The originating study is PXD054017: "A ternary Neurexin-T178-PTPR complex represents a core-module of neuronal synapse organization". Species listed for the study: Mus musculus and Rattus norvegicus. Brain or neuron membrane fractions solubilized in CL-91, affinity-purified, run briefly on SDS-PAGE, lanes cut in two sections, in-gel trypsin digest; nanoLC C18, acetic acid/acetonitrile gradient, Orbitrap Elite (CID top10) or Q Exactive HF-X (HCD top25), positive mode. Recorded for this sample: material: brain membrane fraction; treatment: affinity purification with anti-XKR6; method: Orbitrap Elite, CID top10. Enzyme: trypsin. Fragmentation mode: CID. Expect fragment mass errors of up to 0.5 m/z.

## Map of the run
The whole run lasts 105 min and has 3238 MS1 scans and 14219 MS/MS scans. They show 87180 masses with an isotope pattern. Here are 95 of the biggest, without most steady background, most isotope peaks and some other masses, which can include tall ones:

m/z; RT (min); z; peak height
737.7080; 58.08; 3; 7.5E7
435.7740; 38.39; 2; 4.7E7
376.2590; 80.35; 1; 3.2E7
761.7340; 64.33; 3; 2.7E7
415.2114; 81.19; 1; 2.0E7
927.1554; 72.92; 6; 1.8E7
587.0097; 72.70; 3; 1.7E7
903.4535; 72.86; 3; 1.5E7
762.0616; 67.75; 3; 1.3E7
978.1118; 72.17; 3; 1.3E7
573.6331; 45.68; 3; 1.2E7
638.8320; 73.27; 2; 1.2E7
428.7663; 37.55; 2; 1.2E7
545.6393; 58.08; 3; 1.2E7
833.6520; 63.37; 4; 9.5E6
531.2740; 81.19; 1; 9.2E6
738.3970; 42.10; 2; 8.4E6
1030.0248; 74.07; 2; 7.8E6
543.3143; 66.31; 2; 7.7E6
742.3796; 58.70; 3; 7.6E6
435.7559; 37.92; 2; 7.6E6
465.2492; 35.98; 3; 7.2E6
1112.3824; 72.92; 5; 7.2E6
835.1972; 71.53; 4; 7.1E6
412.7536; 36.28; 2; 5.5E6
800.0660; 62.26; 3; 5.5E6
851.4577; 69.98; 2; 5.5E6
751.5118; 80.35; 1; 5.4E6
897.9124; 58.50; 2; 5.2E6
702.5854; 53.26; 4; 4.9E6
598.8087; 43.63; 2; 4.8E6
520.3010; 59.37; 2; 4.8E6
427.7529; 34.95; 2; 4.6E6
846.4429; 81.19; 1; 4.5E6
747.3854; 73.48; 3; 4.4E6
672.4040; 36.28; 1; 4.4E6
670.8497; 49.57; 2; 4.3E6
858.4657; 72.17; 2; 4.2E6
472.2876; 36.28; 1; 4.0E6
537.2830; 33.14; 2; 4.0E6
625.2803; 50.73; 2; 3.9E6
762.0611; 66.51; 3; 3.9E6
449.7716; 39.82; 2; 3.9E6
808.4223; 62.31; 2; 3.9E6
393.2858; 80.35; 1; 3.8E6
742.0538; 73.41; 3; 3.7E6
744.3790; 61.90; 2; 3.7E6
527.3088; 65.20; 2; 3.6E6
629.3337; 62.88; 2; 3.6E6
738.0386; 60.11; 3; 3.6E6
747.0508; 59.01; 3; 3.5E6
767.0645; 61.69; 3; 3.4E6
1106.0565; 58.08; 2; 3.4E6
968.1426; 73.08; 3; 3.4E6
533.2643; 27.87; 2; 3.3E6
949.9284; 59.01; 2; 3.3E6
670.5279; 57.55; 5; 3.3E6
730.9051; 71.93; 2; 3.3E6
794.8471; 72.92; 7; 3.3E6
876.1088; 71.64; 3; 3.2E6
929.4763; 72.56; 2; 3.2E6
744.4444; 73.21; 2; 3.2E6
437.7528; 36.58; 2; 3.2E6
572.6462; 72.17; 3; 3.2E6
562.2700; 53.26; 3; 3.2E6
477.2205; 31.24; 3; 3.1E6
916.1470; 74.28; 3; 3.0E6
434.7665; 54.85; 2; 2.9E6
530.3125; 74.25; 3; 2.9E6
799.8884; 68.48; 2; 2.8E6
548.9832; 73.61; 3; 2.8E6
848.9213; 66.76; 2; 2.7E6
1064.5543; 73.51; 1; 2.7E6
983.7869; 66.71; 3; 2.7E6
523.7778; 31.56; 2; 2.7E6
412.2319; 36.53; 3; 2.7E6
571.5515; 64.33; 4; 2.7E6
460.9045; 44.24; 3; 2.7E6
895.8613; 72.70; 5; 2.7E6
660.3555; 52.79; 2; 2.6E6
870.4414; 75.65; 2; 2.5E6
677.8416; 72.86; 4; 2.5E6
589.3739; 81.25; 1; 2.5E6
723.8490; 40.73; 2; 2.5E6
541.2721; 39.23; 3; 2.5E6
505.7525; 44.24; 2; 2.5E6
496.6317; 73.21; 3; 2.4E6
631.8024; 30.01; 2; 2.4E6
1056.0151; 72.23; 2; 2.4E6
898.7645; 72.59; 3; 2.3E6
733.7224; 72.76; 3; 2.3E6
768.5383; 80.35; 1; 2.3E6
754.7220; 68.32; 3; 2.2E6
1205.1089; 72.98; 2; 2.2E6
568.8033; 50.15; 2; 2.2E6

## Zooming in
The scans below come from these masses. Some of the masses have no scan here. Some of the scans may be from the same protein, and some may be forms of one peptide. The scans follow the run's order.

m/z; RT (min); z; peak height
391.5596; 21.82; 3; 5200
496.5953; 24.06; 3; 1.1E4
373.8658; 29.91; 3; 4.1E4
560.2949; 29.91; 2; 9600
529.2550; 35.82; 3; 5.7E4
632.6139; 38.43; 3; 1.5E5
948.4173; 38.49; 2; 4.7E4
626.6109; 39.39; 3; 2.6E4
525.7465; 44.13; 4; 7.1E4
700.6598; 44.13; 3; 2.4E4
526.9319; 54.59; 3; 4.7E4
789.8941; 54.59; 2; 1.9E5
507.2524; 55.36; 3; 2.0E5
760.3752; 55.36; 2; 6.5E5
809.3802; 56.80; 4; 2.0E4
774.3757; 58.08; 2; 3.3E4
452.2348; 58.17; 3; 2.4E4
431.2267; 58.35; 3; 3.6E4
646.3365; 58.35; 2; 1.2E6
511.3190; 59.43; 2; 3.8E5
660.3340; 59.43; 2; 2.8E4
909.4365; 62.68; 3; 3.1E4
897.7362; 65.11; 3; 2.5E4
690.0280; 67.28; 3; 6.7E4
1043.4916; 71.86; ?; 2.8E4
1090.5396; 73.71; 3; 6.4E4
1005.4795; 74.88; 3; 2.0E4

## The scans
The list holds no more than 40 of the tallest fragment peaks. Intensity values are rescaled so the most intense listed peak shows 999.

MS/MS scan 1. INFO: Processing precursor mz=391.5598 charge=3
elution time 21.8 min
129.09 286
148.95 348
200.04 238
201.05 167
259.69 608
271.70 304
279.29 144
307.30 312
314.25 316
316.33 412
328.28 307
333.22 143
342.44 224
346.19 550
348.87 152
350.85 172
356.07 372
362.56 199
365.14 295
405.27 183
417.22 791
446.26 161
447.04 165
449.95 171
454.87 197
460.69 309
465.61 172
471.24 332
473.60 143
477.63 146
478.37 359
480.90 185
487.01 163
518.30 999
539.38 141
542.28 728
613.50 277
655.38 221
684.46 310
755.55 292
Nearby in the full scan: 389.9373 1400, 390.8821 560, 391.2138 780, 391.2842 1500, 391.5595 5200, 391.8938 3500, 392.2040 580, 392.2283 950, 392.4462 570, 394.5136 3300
Suggested sequence: AKAEAALTAAQK
Probability: 99%
Peak identities: 129.09 [y1-H2O] | 200.04 [b2] | 259.69 [y5²⁺] | 271.70 [b6²⁺] | 316.33 [y6²⁺] | 328.28 [b7²⁺] | 346.19 [y3] | 405.27 [b9-H2O²⁺] | 417.22 [y4] | 449.95 [b10²⁺] | 471.24 [b5] | 518.30 [y5] | 542.28 [b6] | 655.38 [b7]

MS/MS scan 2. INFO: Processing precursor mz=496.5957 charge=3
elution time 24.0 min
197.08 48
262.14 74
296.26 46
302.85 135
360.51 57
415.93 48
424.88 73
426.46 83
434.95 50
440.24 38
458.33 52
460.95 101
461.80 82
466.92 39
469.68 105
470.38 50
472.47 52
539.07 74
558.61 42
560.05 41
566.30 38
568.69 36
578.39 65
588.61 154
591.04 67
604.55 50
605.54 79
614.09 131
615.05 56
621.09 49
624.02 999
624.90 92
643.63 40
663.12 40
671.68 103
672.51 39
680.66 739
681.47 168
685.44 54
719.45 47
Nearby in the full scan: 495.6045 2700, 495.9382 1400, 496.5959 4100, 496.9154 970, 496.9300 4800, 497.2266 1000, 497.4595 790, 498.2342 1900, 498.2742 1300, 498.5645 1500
Suggested sequence: KIAVVEEDGREDK
Probability: 99%
Peak identities: 262.14 [y2] | 302.85 [y5²⁺] | 424.88 [y7²⁺] | 588.61 [y10²⁺] | 614.09 [b11²⁺] | 624.02 [y11²⁺] | 671.68 [b12²⁺ or y12-H2O²⁺] | 680.66 [y12²⁺] | 719.45 [y6]

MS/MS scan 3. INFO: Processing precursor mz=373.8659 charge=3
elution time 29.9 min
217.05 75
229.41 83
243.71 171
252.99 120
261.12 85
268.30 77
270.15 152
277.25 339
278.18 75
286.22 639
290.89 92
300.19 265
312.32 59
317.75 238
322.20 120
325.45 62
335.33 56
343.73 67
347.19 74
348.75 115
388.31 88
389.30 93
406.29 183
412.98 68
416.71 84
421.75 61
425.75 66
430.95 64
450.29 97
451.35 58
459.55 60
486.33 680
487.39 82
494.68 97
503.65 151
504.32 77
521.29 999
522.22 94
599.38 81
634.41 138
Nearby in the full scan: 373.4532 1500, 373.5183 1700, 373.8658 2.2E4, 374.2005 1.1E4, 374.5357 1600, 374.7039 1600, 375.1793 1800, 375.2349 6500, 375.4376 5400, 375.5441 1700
Suggested sequence: LRSELDQMK
Probability: 99%
Peak identities: 243.71 [b4²⁺] | 261.12 [y4²⁺ or y2-NH3] | 270.15 [b2] | 300.19 [b5²⁺] | 317.75 [y5²⁺] | 348.75 [b6-H2O²⁺] | 406.29 [y3] | 421.75 [b7²⁺] | 425.75 [y7²⁺] | 486.33 [b4] | 503.65 [y8²⁺] | 521.29 [y4] | 522.22 [y4+i] | 599.38 [b5] | 634.41 [y5]

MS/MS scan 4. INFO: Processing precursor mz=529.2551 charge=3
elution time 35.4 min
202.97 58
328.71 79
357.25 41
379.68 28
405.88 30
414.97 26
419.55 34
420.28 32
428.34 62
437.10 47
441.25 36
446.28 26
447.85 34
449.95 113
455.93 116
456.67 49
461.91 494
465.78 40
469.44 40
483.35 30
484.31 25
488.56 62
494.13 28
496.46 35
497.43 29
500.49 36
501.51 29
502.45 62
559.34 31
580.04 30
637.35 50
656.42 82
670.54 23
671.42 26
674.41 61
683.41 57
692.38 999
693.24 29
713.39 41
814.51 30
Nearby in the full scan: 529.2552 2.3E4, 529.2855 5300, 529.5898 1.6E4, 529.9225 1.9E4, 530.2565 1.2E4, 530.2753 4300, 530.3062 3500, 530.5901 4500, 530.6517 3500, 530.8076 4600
Suggested sequence: SDPYHATTGPLS(fo)PSK
Probability: 45%
Other contenders: SDPYHATTGPLSPS(fo)K (prob. 45%)
Peak identities (top candidate): 202.97 [b2] | 357.25 [y7²⁺] | 446.28 [y4] | 455.93 [y13-H2O³⁺] | 461.91 [y13³⁺] | 465.78 [b9²⁺] | 559.34 [y5] | 656.42 [y6] | 671.42 [b6] | 692.38 [y13²⁺] | 713.39 [y7] | 814.51 [y8]

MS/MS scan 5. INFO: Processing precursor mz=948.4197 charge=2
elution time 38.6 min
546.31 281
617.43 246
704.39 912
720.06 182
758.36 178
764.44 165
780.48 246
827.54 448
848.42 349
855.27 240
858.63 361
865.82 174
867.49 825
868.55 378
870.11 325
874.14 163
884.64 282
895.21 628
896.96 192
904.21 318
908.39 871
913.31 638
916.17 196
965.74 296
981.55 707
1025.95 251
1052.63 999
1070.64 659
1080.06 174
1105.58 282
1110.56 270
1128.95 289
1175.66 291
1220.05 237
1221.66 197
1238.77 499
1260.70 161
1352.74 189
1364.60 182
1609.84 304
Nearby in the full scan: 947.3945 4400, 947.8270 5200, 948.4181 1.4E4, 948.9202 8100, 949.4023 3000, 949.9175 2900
Suggested sequence: QASEQNWANYSAEQNR
Probability: 99%
Peak identities: 546.31 [y4] | 617.43 [y5] | 704.39 [y6] | 867.49 [y7] | 868.55 [y7+i] | 884.64 [y15²⁺] | 981.55 [y8] | 1052.63 [y9] | 1175.66 [b10-NH3] | 1221.66 [y10-NH3] | 1238.77 [y10] | 1352.74 [y11] | 1609.84 [y13]

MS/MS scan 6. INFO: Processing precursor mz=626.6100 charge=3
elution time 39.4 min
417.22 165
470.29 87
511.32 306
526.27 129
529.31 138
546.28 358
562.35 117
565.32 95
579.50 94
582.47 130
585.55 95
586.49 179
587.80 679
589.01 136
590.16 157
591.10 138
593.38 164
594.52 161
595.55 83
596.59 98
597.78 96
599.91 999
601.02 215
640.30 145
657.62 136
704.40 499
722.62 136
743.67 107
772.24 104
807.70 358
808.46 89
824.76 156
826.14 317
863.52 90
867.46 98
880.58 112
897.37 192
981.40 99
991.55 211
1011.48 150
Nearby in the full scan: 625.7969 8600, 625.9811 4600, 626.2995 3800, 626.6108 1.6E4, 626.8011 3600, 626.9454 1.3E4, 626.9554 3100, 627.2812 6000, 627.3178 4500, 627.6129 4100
Relative to scan 5, the neutral mass is about 18.02 Da lighter. Shared peaks include that scan's y4, y6, y7 and y8.
Suggested sequence: QASE(-h2o)QNWANYSAEQNR
Probability: 50%
Other contenders: QAS(-h2o)EQNWANYSAEQNR (prob. 35%); something unlisted (prob. 15%)
Peak identities (top candidate): 417.22 [y3] | 526.27 [b5] | 529.31 [y4-NH3] | 546.28 [y4] | 587.80 [b10²⁺] | 640.30 [b6] | 704.40 [y6] | 867.46 [y7] | 897.37 [b8] | 981.40 [y8] | 1011.48 [b9]

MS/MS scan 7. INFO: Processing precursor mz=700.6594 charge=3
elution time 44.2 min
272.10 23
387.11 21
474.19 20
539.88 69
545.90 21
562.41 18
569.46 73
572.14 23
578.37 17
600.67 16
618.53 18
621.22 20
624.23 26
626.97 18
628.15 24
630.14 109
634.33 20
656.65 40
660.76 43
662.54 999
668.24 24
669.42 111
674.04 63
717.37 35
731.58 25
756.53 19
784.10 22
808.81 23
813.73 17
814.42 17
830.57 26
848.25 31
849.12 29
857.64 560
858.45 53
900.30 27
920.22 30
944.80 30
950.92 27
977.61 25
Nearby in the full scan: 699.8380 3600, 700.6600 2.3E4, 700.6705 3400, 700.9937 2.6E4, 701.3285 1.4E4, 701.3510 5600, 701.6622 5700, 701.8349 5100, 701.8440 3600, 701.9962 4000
Suggested sequence: DPC(pam)PHQVDC(cam)FLSRPTEK
Probability: 90%
Peak identities: 387.11 [b3] | 621.22 [b5] | 630.14 [y15³⁺ or y5] | 662.54 [y16³⁺] | 717.37 [y6] | 808.81 [y13²⁺] | 830.57 [y7] | 848.25 [b7] | 857.64 [y14²⁺]

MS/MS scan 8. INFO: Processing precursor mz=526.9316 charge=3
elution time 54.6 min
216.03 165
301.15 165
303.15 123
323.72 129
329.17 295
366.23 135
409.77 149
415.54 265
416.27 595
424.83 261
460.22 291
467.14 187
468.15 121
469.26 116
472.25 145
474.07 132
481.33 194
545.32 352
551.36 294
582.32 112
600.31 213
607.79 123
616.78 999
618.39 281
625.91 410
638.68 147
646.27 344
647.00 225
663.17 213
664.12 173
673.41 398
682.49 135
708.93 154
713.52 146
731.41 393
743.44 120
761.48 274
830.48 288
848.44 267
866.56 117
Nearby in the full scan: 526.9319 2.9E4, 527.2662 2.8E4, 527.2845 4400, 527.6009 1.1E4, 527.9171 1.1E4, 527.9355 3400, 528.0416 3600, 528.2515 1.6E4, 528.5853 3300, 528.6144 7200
Suggested sequence: SGAIMSALSDTEIQR
Probability: 99%
Peak identities: 216.03 [b3] | 303.15 [y2] | 323.72 [y5²⁺] | 329.17 [b4] | 366.23 [b8²⁺] | 409.77 [b9²⁺] | 416.27 [y3] | 424.83 [y7²⁺] | 460.22 [b5] | 467.14 [b10²⁺] | 481.33 [y8²⁺] | 545.32 [y4] | 582.32 [b12²⁺] | 600.31 [b7-H2O] | 616.78 [y11-H2O²⁺] | 618.39 [b7] | 625.91 [y11²⁺] | 646.27 [y5] | 673.41 [y12-H2O²⁺] | 682.49 [y12²⁺] | 731.41 [b8] | 761.48 [y6] | 848.44 [y7]

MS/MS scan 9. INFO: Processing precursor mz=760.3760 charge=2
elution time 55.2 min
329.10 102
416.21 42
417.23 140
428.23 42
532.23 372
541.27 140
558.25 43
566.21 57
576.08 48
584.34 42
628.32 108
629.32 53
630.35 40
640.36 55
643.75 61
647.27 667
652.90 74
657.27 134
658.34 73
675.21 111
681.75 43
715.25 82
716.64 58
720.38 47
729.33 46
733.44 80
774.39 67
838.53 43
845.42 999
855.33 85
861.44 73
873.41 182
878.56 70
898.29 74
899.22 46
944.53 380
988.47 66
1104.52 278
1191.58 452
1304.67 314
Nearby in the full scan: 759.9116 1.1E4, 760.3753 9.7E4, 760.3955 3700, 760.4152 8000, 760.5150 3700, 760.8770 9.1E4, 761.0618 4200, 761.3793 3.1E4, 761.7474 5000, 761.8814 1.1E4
Suggested sequence: SQLSC(cam)VVVDDIER
Probability: 99%
Peak identities: 329.10 [b3] | 416.21 [b4] | 417.23 [y3] | 532.23 [y4] | 558.25 [b5-H2O] | 576.08 [b5] | 647.27 [y5] | 652.90 [y11²⁺] | 657.27 [b6-H2O] | 675.21 [b6] | 729.33 [y6-NH3] | 774.39 [b7] | 845.42 [y7] | 855.33 [b8-H2O] | 873.41 [b8] | 944.53 [y8] | 988.47 [b9] | 1104.52 [y9] | 1191.58 [y10] | 1304.67 [y11]

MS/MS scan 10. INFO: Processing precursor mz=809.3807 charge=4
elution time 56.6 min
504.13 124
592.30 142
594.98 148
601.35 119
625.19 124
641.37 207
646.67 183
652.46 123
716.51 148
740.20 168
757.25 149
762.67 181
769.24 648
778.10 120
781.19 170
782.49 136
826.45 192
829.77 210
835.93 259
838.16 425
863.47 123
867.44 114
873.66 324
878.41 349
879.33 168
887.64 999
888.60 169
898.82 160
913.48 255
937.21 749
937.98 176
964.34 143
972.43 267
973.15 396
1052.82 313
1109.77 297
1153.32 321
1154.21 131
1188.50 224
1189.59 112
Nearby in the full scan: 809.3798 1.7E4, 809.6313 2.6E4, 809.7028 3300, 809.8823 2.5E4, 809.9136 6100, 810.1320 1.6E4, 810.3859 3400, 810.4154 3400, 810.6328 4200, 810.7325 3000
Suggested sequence: C(pam)PTDELSLSNC(cam)AVVNEKDFQSGQHVMVR
Probability: 65%
Other contenders: something unlisted (prob. 35%)
Peak identities: 592.30 [y15³⁺] | 594.98 [y10²⁺] | 625.19 [y16³⁺] | 641.37 [y5] | 652.46 [y11²⁺] | 716.51 [y12²⁺] | 740.20 [y19³⁺] | 769.24 [y20³⁺ or y6] | 781.19 [b14²⁺ or y13²⁺] | 826.45 [y7] | 835.93 [y22³⁺] | 838.16 [y14²⁺ or b15²⁺] | 873.66 [y23³⁺] | 887.64 [y15²⁺] | 913.48 [y8] | 937.21 [y16²⁺] | 972.43 [y17²⁺] | 1052.82 [y18²⁺] | 1109.77 [y19²⁺] | 1153.32 [y20²⁺] | 1188.50 [y10] | 1189.59 [y10+i]

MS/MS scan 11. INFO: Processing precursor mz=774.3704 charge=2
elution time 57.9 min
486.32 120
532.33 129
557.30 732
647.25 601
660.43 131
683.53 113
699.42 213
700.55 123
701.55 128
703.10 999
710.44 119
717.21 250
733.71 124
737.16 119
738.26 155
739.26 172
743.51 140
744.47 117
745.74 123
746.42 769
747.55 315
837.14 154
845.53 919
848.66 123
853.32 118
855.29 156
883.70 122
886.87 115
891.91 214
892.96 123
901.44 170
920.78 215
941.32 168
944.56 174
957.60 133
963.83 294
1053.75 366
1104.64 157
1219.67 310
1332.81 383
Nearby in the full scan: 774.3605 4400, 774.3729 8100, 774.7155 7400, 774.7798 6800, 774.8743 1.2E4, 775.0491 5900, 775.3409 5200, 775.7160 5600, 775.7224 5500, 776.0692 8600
Against scan 9, the neutral mass is about 27.99 Da heavier. The peaks in common include that scan's y4, y5, y7, y8 and y9. Moved by the same mass: that scan's b8 to 901.44, y10 to 1219.67, y11 to 1332.81.
Suggested sequence: SQLS(fo)C(cam)VVVDDIER
Probability: 85%
Other contenders: something unlisted (prob. 15%)
Peak identities: 532.33 [y4] | 647.25 [y5] | 746.42 [y6] | 747.55 [y6+i] | 845.53 [y7] | 901.44 [b8] | 944.56 [y8] | 1104.64 [y9] | 1219.67 [y10] | 1332.81 [y11]

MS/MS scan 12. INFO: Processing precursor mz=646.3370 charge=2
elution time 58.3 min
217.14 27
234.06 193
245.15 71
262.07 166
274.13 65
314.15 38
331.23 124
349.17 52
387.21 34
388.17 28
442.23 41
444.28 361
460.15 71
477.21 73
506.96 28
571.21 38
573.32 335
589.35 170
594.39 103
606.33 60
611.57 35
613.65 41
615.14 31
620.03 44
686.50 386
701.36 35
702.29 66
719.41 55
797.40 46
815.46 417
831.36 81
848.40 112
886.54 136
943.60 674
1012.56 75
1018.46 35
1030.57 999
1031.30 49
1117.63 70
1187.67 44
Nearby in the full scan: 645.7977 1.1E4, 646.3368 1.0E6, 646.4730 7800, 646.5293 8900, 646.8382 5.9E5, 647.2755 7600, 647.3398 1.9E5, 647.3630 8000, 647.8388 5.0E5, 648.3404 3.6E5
Suggested sequence: NFSGAELEGLVR
Probability: 99%
Peak identities: 234.06 [a2] | 245.15 [b2-NH3] | 262.07 [b2] | 274.13 [y2] | 331.23 [b3-H2O] | 349.17 [b3] | 387.21 [y3] | 444.28 [y4] | 460.15 [b5-NH3] | 477.21 [b5] | 573.32 [y5] | 589.35 [y11²⁺] | 606.33 [b6] | 686.50 [y6] | 701.36 [b7-H2O] | 702.29 [b7-NH3] | 719.41 [b7] | 797.40 [y7-H2O] | 815.46 [y7] | 831.36 [b8-NH3] | 848.40 [b8] | 886.54 [y8] | 943.60 [y9] | 1012.56 [y10-H2O] | 1018.46 [b10] | 1030.57 [y10] | 1117.63 [b11]

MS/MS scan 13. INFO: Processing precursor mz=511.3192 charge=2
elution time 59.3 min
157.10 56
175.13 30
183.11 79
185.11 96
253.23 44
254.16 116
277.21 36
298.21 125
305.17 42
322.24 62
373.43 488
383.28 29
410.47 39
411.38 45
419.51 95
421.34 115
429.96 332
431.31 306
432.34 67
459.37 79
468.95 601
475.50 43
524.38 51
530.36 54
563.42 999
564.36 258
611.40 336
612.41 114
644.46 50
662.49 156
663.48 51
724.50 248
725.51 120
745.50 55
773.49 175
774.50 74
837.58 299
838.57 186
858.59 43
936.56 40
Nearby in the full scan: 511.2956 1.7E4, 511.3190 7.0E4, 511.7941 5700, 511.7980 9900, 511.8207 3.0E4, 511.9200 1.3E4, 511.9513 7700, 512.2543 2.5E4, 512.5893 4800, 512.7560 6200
Suggested sequence: ALLLSTYIK
Probability: 90%
Peak identities: 157.10 [a2] | 185.11 [b2] | 298.21 [b3] | 383.28 [a4] | 411.38 [b4] | 419.51 [y7²⁺] | 524.38 [y4] | 611.40 [y5] | 612.41 [y5+i] | 724.50 [y6] | 725.51 [y6+i] | 745.50 [b7-NH3] | 837.58 [y7] | 838.57 [y7+i] | 858.59 [b8-NH3]

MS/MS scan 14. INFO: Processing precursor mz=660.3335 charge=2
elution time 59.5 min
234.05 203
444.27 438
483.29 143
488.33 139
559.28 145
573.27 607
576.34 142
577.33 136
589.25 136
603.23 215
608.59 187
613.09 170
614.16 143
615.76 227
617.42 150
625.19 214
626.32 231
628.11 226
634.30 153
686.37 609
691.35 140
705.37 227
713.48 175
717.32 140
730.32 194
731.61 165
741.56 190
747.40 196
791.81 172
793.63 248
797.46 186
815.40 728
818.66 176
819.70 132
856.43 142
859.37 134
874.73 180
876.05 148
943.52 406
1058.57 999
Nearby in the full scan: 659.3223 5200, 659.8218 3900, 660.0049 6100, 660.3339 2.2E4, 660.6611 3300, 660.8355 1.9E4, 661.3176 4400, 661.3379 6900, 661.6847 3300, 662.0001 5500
Compared with scan 12, the neutral mass is about 27.99 Da heavier. Recurring here: scan 12's y4, y5, y6, y7 and y9. Moved by the same mass, divided by the ion's charge: that scan's b6 to 634.30, b7 to 747.40, y10 to 1058.57, y11²⁺ to 603.23.
Suggested sequence: NFS(fo)GAELEGLVR
Probability: 90%
Peak identities: 234.05 [a2] | 444.27 [y4] | 573.27 [y5] | 603.23 [y11²⁺] | 634.30 [b6] | 686.37 [y6] | 730.32 [b7-NH3] | 747.40 [b7] | 797.46 [y7-H2O] | 815.40 [y7] | 859.37 [b8-NH3] | 943.52 [y9] | 1058.57 [y10]

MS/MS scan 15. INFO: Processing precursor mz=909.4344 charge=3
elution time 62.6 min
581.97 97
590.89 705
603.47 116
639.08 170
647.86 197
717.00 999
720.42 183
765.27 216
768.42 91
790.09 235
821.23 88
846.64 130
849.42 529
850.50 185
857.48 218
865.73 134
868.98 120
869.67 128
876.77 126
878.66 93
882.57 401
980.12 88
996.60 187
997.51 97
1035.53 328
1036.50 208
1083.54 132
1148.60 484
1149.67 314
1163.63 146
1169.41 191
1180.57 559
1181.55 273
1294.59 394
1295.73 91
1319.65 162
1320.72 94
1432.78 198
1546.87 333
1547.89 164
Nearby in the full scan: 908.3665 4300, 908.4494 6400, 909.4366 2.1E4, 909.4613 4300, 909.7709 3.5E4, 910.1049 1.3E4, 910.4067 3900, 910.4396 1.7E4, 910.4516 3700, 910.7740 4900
Suggested sequence: (pyro)-QRPGQGLEWIGNINPSNGGTNYNEK
Probability: 99%
Peak identities: 590.89 [y11²⁺] | 603.47 [b11²⁺] | 647.86 [y12²⁺] | 717.00 [b13²⁺] | 720.42 [b7] | 768.42 [y6] | 790.09 [y15²⁺] | 846.64 [y16²⁺] | 849.42 [b8] | 850.50 [b8+i] | 882.57 [y8] | 980.12 [b19²⁺] | 996.60 [y9] | 997.51 [y9+i] | 1035.53 [b9] | 1036.50 [b9+i] | 1083.54 [y10] | 1148.60 [b10] | 1149.67 [b10+i] | 1163.63 [y11-NH3] | 1169.41 [b22²⁺] | 1180.57 [y11] | 1294.59 [y12] | 1295.73 [y12+i] | 1319.65 [b12] | 1320.72 [b12+i] | 1432.78 [b13] | 1546.87 [b14] | 1547.89 [b14+i]

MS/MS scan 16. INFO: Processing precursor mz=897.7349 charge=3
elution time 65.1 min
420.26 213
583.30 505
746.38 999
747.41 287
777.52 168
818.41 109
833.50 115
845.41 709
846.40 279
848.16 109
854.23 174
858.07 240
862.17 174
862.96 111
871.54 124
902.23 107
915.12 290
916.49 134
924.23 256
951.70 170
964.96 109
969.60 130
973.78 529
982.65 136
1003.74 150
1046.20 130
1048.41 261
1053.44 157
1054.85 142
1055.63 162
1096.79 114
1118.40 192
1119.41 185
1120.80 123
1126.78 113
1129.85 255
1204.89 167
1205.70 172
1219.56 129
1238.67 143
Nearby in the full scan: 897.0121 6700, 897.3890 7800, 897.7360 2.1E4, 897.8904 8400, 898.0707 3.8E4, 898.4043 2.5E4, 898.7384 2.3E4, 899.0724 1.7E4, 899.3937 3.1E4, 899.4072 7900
Suggested sequence: SSSTAYMQLSSLTSEDSAVYYC(cam)AR(me)
Probability: 85%
Other contenders: something unlisted (prob. 15%)
Peak identities: 420.26 [y3] | 583.30 [y4] | 746.38 [y5] | 747.41 [y5+i] | 818.41 [y14²⁺] | 845.41 [y6] | 846.40 [y6+i] | 862.17 [y15²⁺] | 915.12 [b18-H2O²⁺] | 916.49 [y7] | 924.23 [b18²⁺] | 969.60 [b9] | 973.78 [b19²⁺] | 982.65 [y17²⁺] | 1046.20 [b20-H2O²⁺] | 1118.40 [y9] | 1129.85 [y19²⁺]

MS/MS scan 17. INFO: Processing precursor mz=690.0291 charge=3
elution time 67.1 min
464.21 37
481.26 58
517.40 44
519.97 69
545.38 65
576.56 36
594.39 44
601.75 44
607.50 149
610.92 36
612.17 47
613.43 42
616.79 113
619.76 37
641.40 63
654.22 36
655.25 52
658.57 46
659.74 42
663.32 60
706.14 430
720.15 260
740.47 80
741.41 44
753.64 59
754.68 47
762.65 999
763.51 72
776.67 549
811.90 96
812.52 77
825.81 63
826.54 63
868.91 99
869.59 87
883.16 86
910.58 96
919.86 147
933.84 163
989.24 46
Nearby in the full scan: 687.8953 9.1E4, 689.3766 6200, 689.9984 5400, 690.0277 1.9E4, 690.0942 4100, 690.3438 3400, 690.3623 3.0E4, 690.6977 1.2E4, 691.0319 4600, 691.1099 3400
Suggested sequence: (fo)-TTTNVLGDSLGAGIVEHLSR
Probability: 30%
Other contenders: TTT(fo)NVLGDSLGAGIVEHLSR (prob. 20%); T(fo)TTNVLGDSLGAGIVEHLSR (prob. 20%); TT(fo)TNVLGDSLGAGIVEHLSR (prob. 20%); something unlisted (prob. 10%)
Peak identities (top candidate): 519.97 [y10²⁺] | 545.38 [b5] | 576.56 [y11²⁺] | 658.57 [b6] | 706.14 [y14²⁺] | 740.47 [y6] | 741.41 [y6+i] | 762.65 [y15²⁺] | 811.90 [y16²⁺] | 868.91 [y17²⁺] | 910.58 [y8] | 919.86 [y18²⁺]

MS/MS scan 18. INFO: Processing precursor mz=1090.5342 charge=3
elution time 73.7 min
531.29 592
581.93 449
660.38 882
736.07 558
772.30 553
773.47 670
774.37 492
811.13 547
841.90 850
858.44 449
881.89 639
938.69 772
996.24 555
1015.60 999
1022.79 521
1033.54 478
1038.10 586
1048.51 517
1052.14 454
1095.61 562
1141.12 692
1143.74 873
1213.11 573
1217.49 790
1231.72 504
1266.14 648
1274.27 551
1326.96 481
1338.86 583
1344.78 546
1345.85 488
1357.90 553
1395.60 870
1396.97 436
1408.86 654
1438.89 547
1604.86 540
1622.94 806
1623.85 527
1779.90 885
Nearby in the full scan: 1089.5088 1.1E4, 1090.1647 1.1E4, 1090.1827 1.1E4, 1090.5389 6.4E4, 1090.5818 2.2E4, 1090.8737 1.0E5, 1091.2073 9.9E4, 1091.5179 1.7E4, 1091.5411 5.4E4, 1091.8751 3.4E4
Suggested sequence: QLQELEDKQN(-nh3)ADISAMQDTINKLENELR
Probability: 15%
Other contenders: QLQELEDKQ(-nh3)NADISAMQDTINKLENELR (prob. 10%); something unlisted (prob. 75%)
Peak identities (top candidate): 531.29 [y4] | 660.38 [y5] | 773.47 [y6] | 881.89 [y15²⁺] | 1015.60 [y8] | 1095.61 [b9-NH3] | 1143.74 [y20²⁺] | 1344.78 [y11] | 1345.85 [y11+i] | 1395.60 [b12]

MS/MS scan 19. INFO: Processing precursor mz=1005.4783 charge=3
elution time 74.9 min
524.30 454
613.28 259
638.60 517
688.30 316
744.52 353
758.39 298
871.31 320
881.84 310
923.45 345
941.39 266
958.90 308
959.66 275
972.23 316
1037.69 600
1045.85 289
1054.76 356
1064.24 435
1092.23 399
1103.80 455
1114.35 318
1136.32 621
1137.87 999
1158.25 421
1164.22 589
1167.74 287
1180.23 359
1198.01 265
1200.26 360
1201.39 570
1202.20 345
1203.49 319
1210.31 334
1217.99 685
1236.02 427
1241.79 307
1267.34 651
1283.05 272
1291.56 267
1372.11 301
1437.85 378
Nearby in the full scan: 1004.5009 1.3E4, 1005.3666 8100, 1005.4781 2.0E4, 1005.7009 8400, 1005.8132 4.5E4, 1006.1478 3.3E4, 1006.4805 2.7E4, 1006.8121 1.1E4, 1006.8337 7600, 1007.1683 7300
Suggested sequence: (pyro)-QIEQMQSLISDAEERGEQALQDAWQK
Probability: 90%
Peak identities: 613.28 [b5] | 758.39 [y6-NH3] | 871.31 [b15²⁺] | 941.39 [b8] | 1037.69 [y18²⁺] | 1064.24 [b19²⁺] | 1137.87 [y20²⁺] | 1201.39 [y21²⁺] | 1267.34 [y22²⁺]

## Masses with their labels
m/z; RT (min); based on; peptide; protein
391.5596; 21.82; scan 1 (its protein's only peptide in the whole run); AKAEAALTAAQK; Jph3 (rests on one peptide)
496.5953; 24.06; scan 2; KIAVVEEDGREDK; Ppfia2
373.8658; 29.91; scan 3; LRSELDQMK; Ppfia2
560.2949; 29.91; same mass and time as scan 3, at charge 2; LRSELDQMK; Ppfia2
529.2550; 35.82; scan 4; SDPYHATTGPLS(fo)PSK (site uncertain); Gja1
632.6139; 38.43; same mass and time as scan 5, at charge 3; QASEQNWANYSAEQNR; Gja1
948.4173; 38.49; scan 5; QASEQNWANYSAEQNR; Gja1
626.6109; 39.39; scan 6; QASE(-h2o)QNWANYSAEQNR (site uncertain); Gja1
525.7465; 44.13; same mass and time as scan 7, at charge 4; DPC(pam)PHQVDC(cam)FLSRPTEK; Gja1
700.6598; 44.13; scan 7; DPC(pam)PHQVDC(cam)FLSRPTEK; Gja1
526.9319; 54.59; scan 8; SGAIMSALSDTEIQR; Ppfia2 (or a close relative)
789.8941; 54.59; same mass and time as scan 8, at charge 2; SGAIMSALSDTEIQR; Ppfia2 (or a close relative)
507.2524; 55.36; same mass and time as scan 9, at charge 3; SQLSC(cam)VVVDDIER; Nsf
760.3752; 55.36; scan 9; SQLSC(cam)VVVDDIER; Nsf
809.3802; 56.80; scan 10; C(pam)PTDELSLSNC(cam)AVVNEKDFQSGQHVMVR (uncertain); Nsf, if the peptide is right
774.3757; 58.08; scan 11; SQLS(fo)C(cam)VVVDDIER; Nsf
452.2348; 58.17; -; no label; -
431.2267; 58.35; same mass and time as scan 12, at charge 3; NFSGAELEGLVR; Nsf
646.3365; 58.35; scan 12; NFSGAELEGLVR; Nsf
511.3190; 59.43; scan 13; ALLLSTYIK; Ap2a1 (or a close relative)
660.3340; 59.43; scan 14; NFS(fo)GAELEGLVR; Nsf
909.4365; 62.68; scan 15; (pyro)-QRPGQGLEWIGNINPSNGGTNYNEK; Ighv1-53
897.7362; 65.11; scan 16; SSSTAYMQLSSLTSEDSAVYYC(cam)AR(me); Ighv1-53
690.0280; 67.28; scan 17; (fo)-TTTNVLGDSLGAGIVEHLSR (site uncertain); Slc1a3
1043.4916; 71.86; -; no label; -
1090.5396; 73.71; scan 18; QLQELEDKQN(-nh3)ADISAMQDTINKLENELR (only a guess); Nefl, if the peptide is right
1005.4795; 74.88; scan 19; (pyro)-QIEQMQSLISDAEERGEQALQDAWQK; -

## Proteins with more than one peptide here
- Scans 2, 3 and 8: 3 peptides of Liprin-alpha-2 (Ppfia2, Q8BSS9, Mus musculus). These scans cover residues 525-533, 754-766 and 927-941 of its 1257 residues. 1 of the peptides could also come from a close relative.
- Scans 4, 5, 6 and 7: 3 peptides of Gap junction alpha-1 protein (Gja1, P23242, Mus musculus). These scans cover residues 190-206, 244-258 and 304-319 of its 382 residues.
- Scans 9, 11, 12 and 14: 2 peptides of Vesicle-fusing ATPase (Nsf, P46460, Mus musculus). These scans cover residues 435-446 and 595-607 of its 744 residues. Scan 10 may belong here too.
- Scans 15 and 16: 2 peptides of V23-D-J-C mu protein (Ighv1-53, Q924Q1, Mus musculus). These scans cover residues 39-63 and 75-98 of its 142 residues.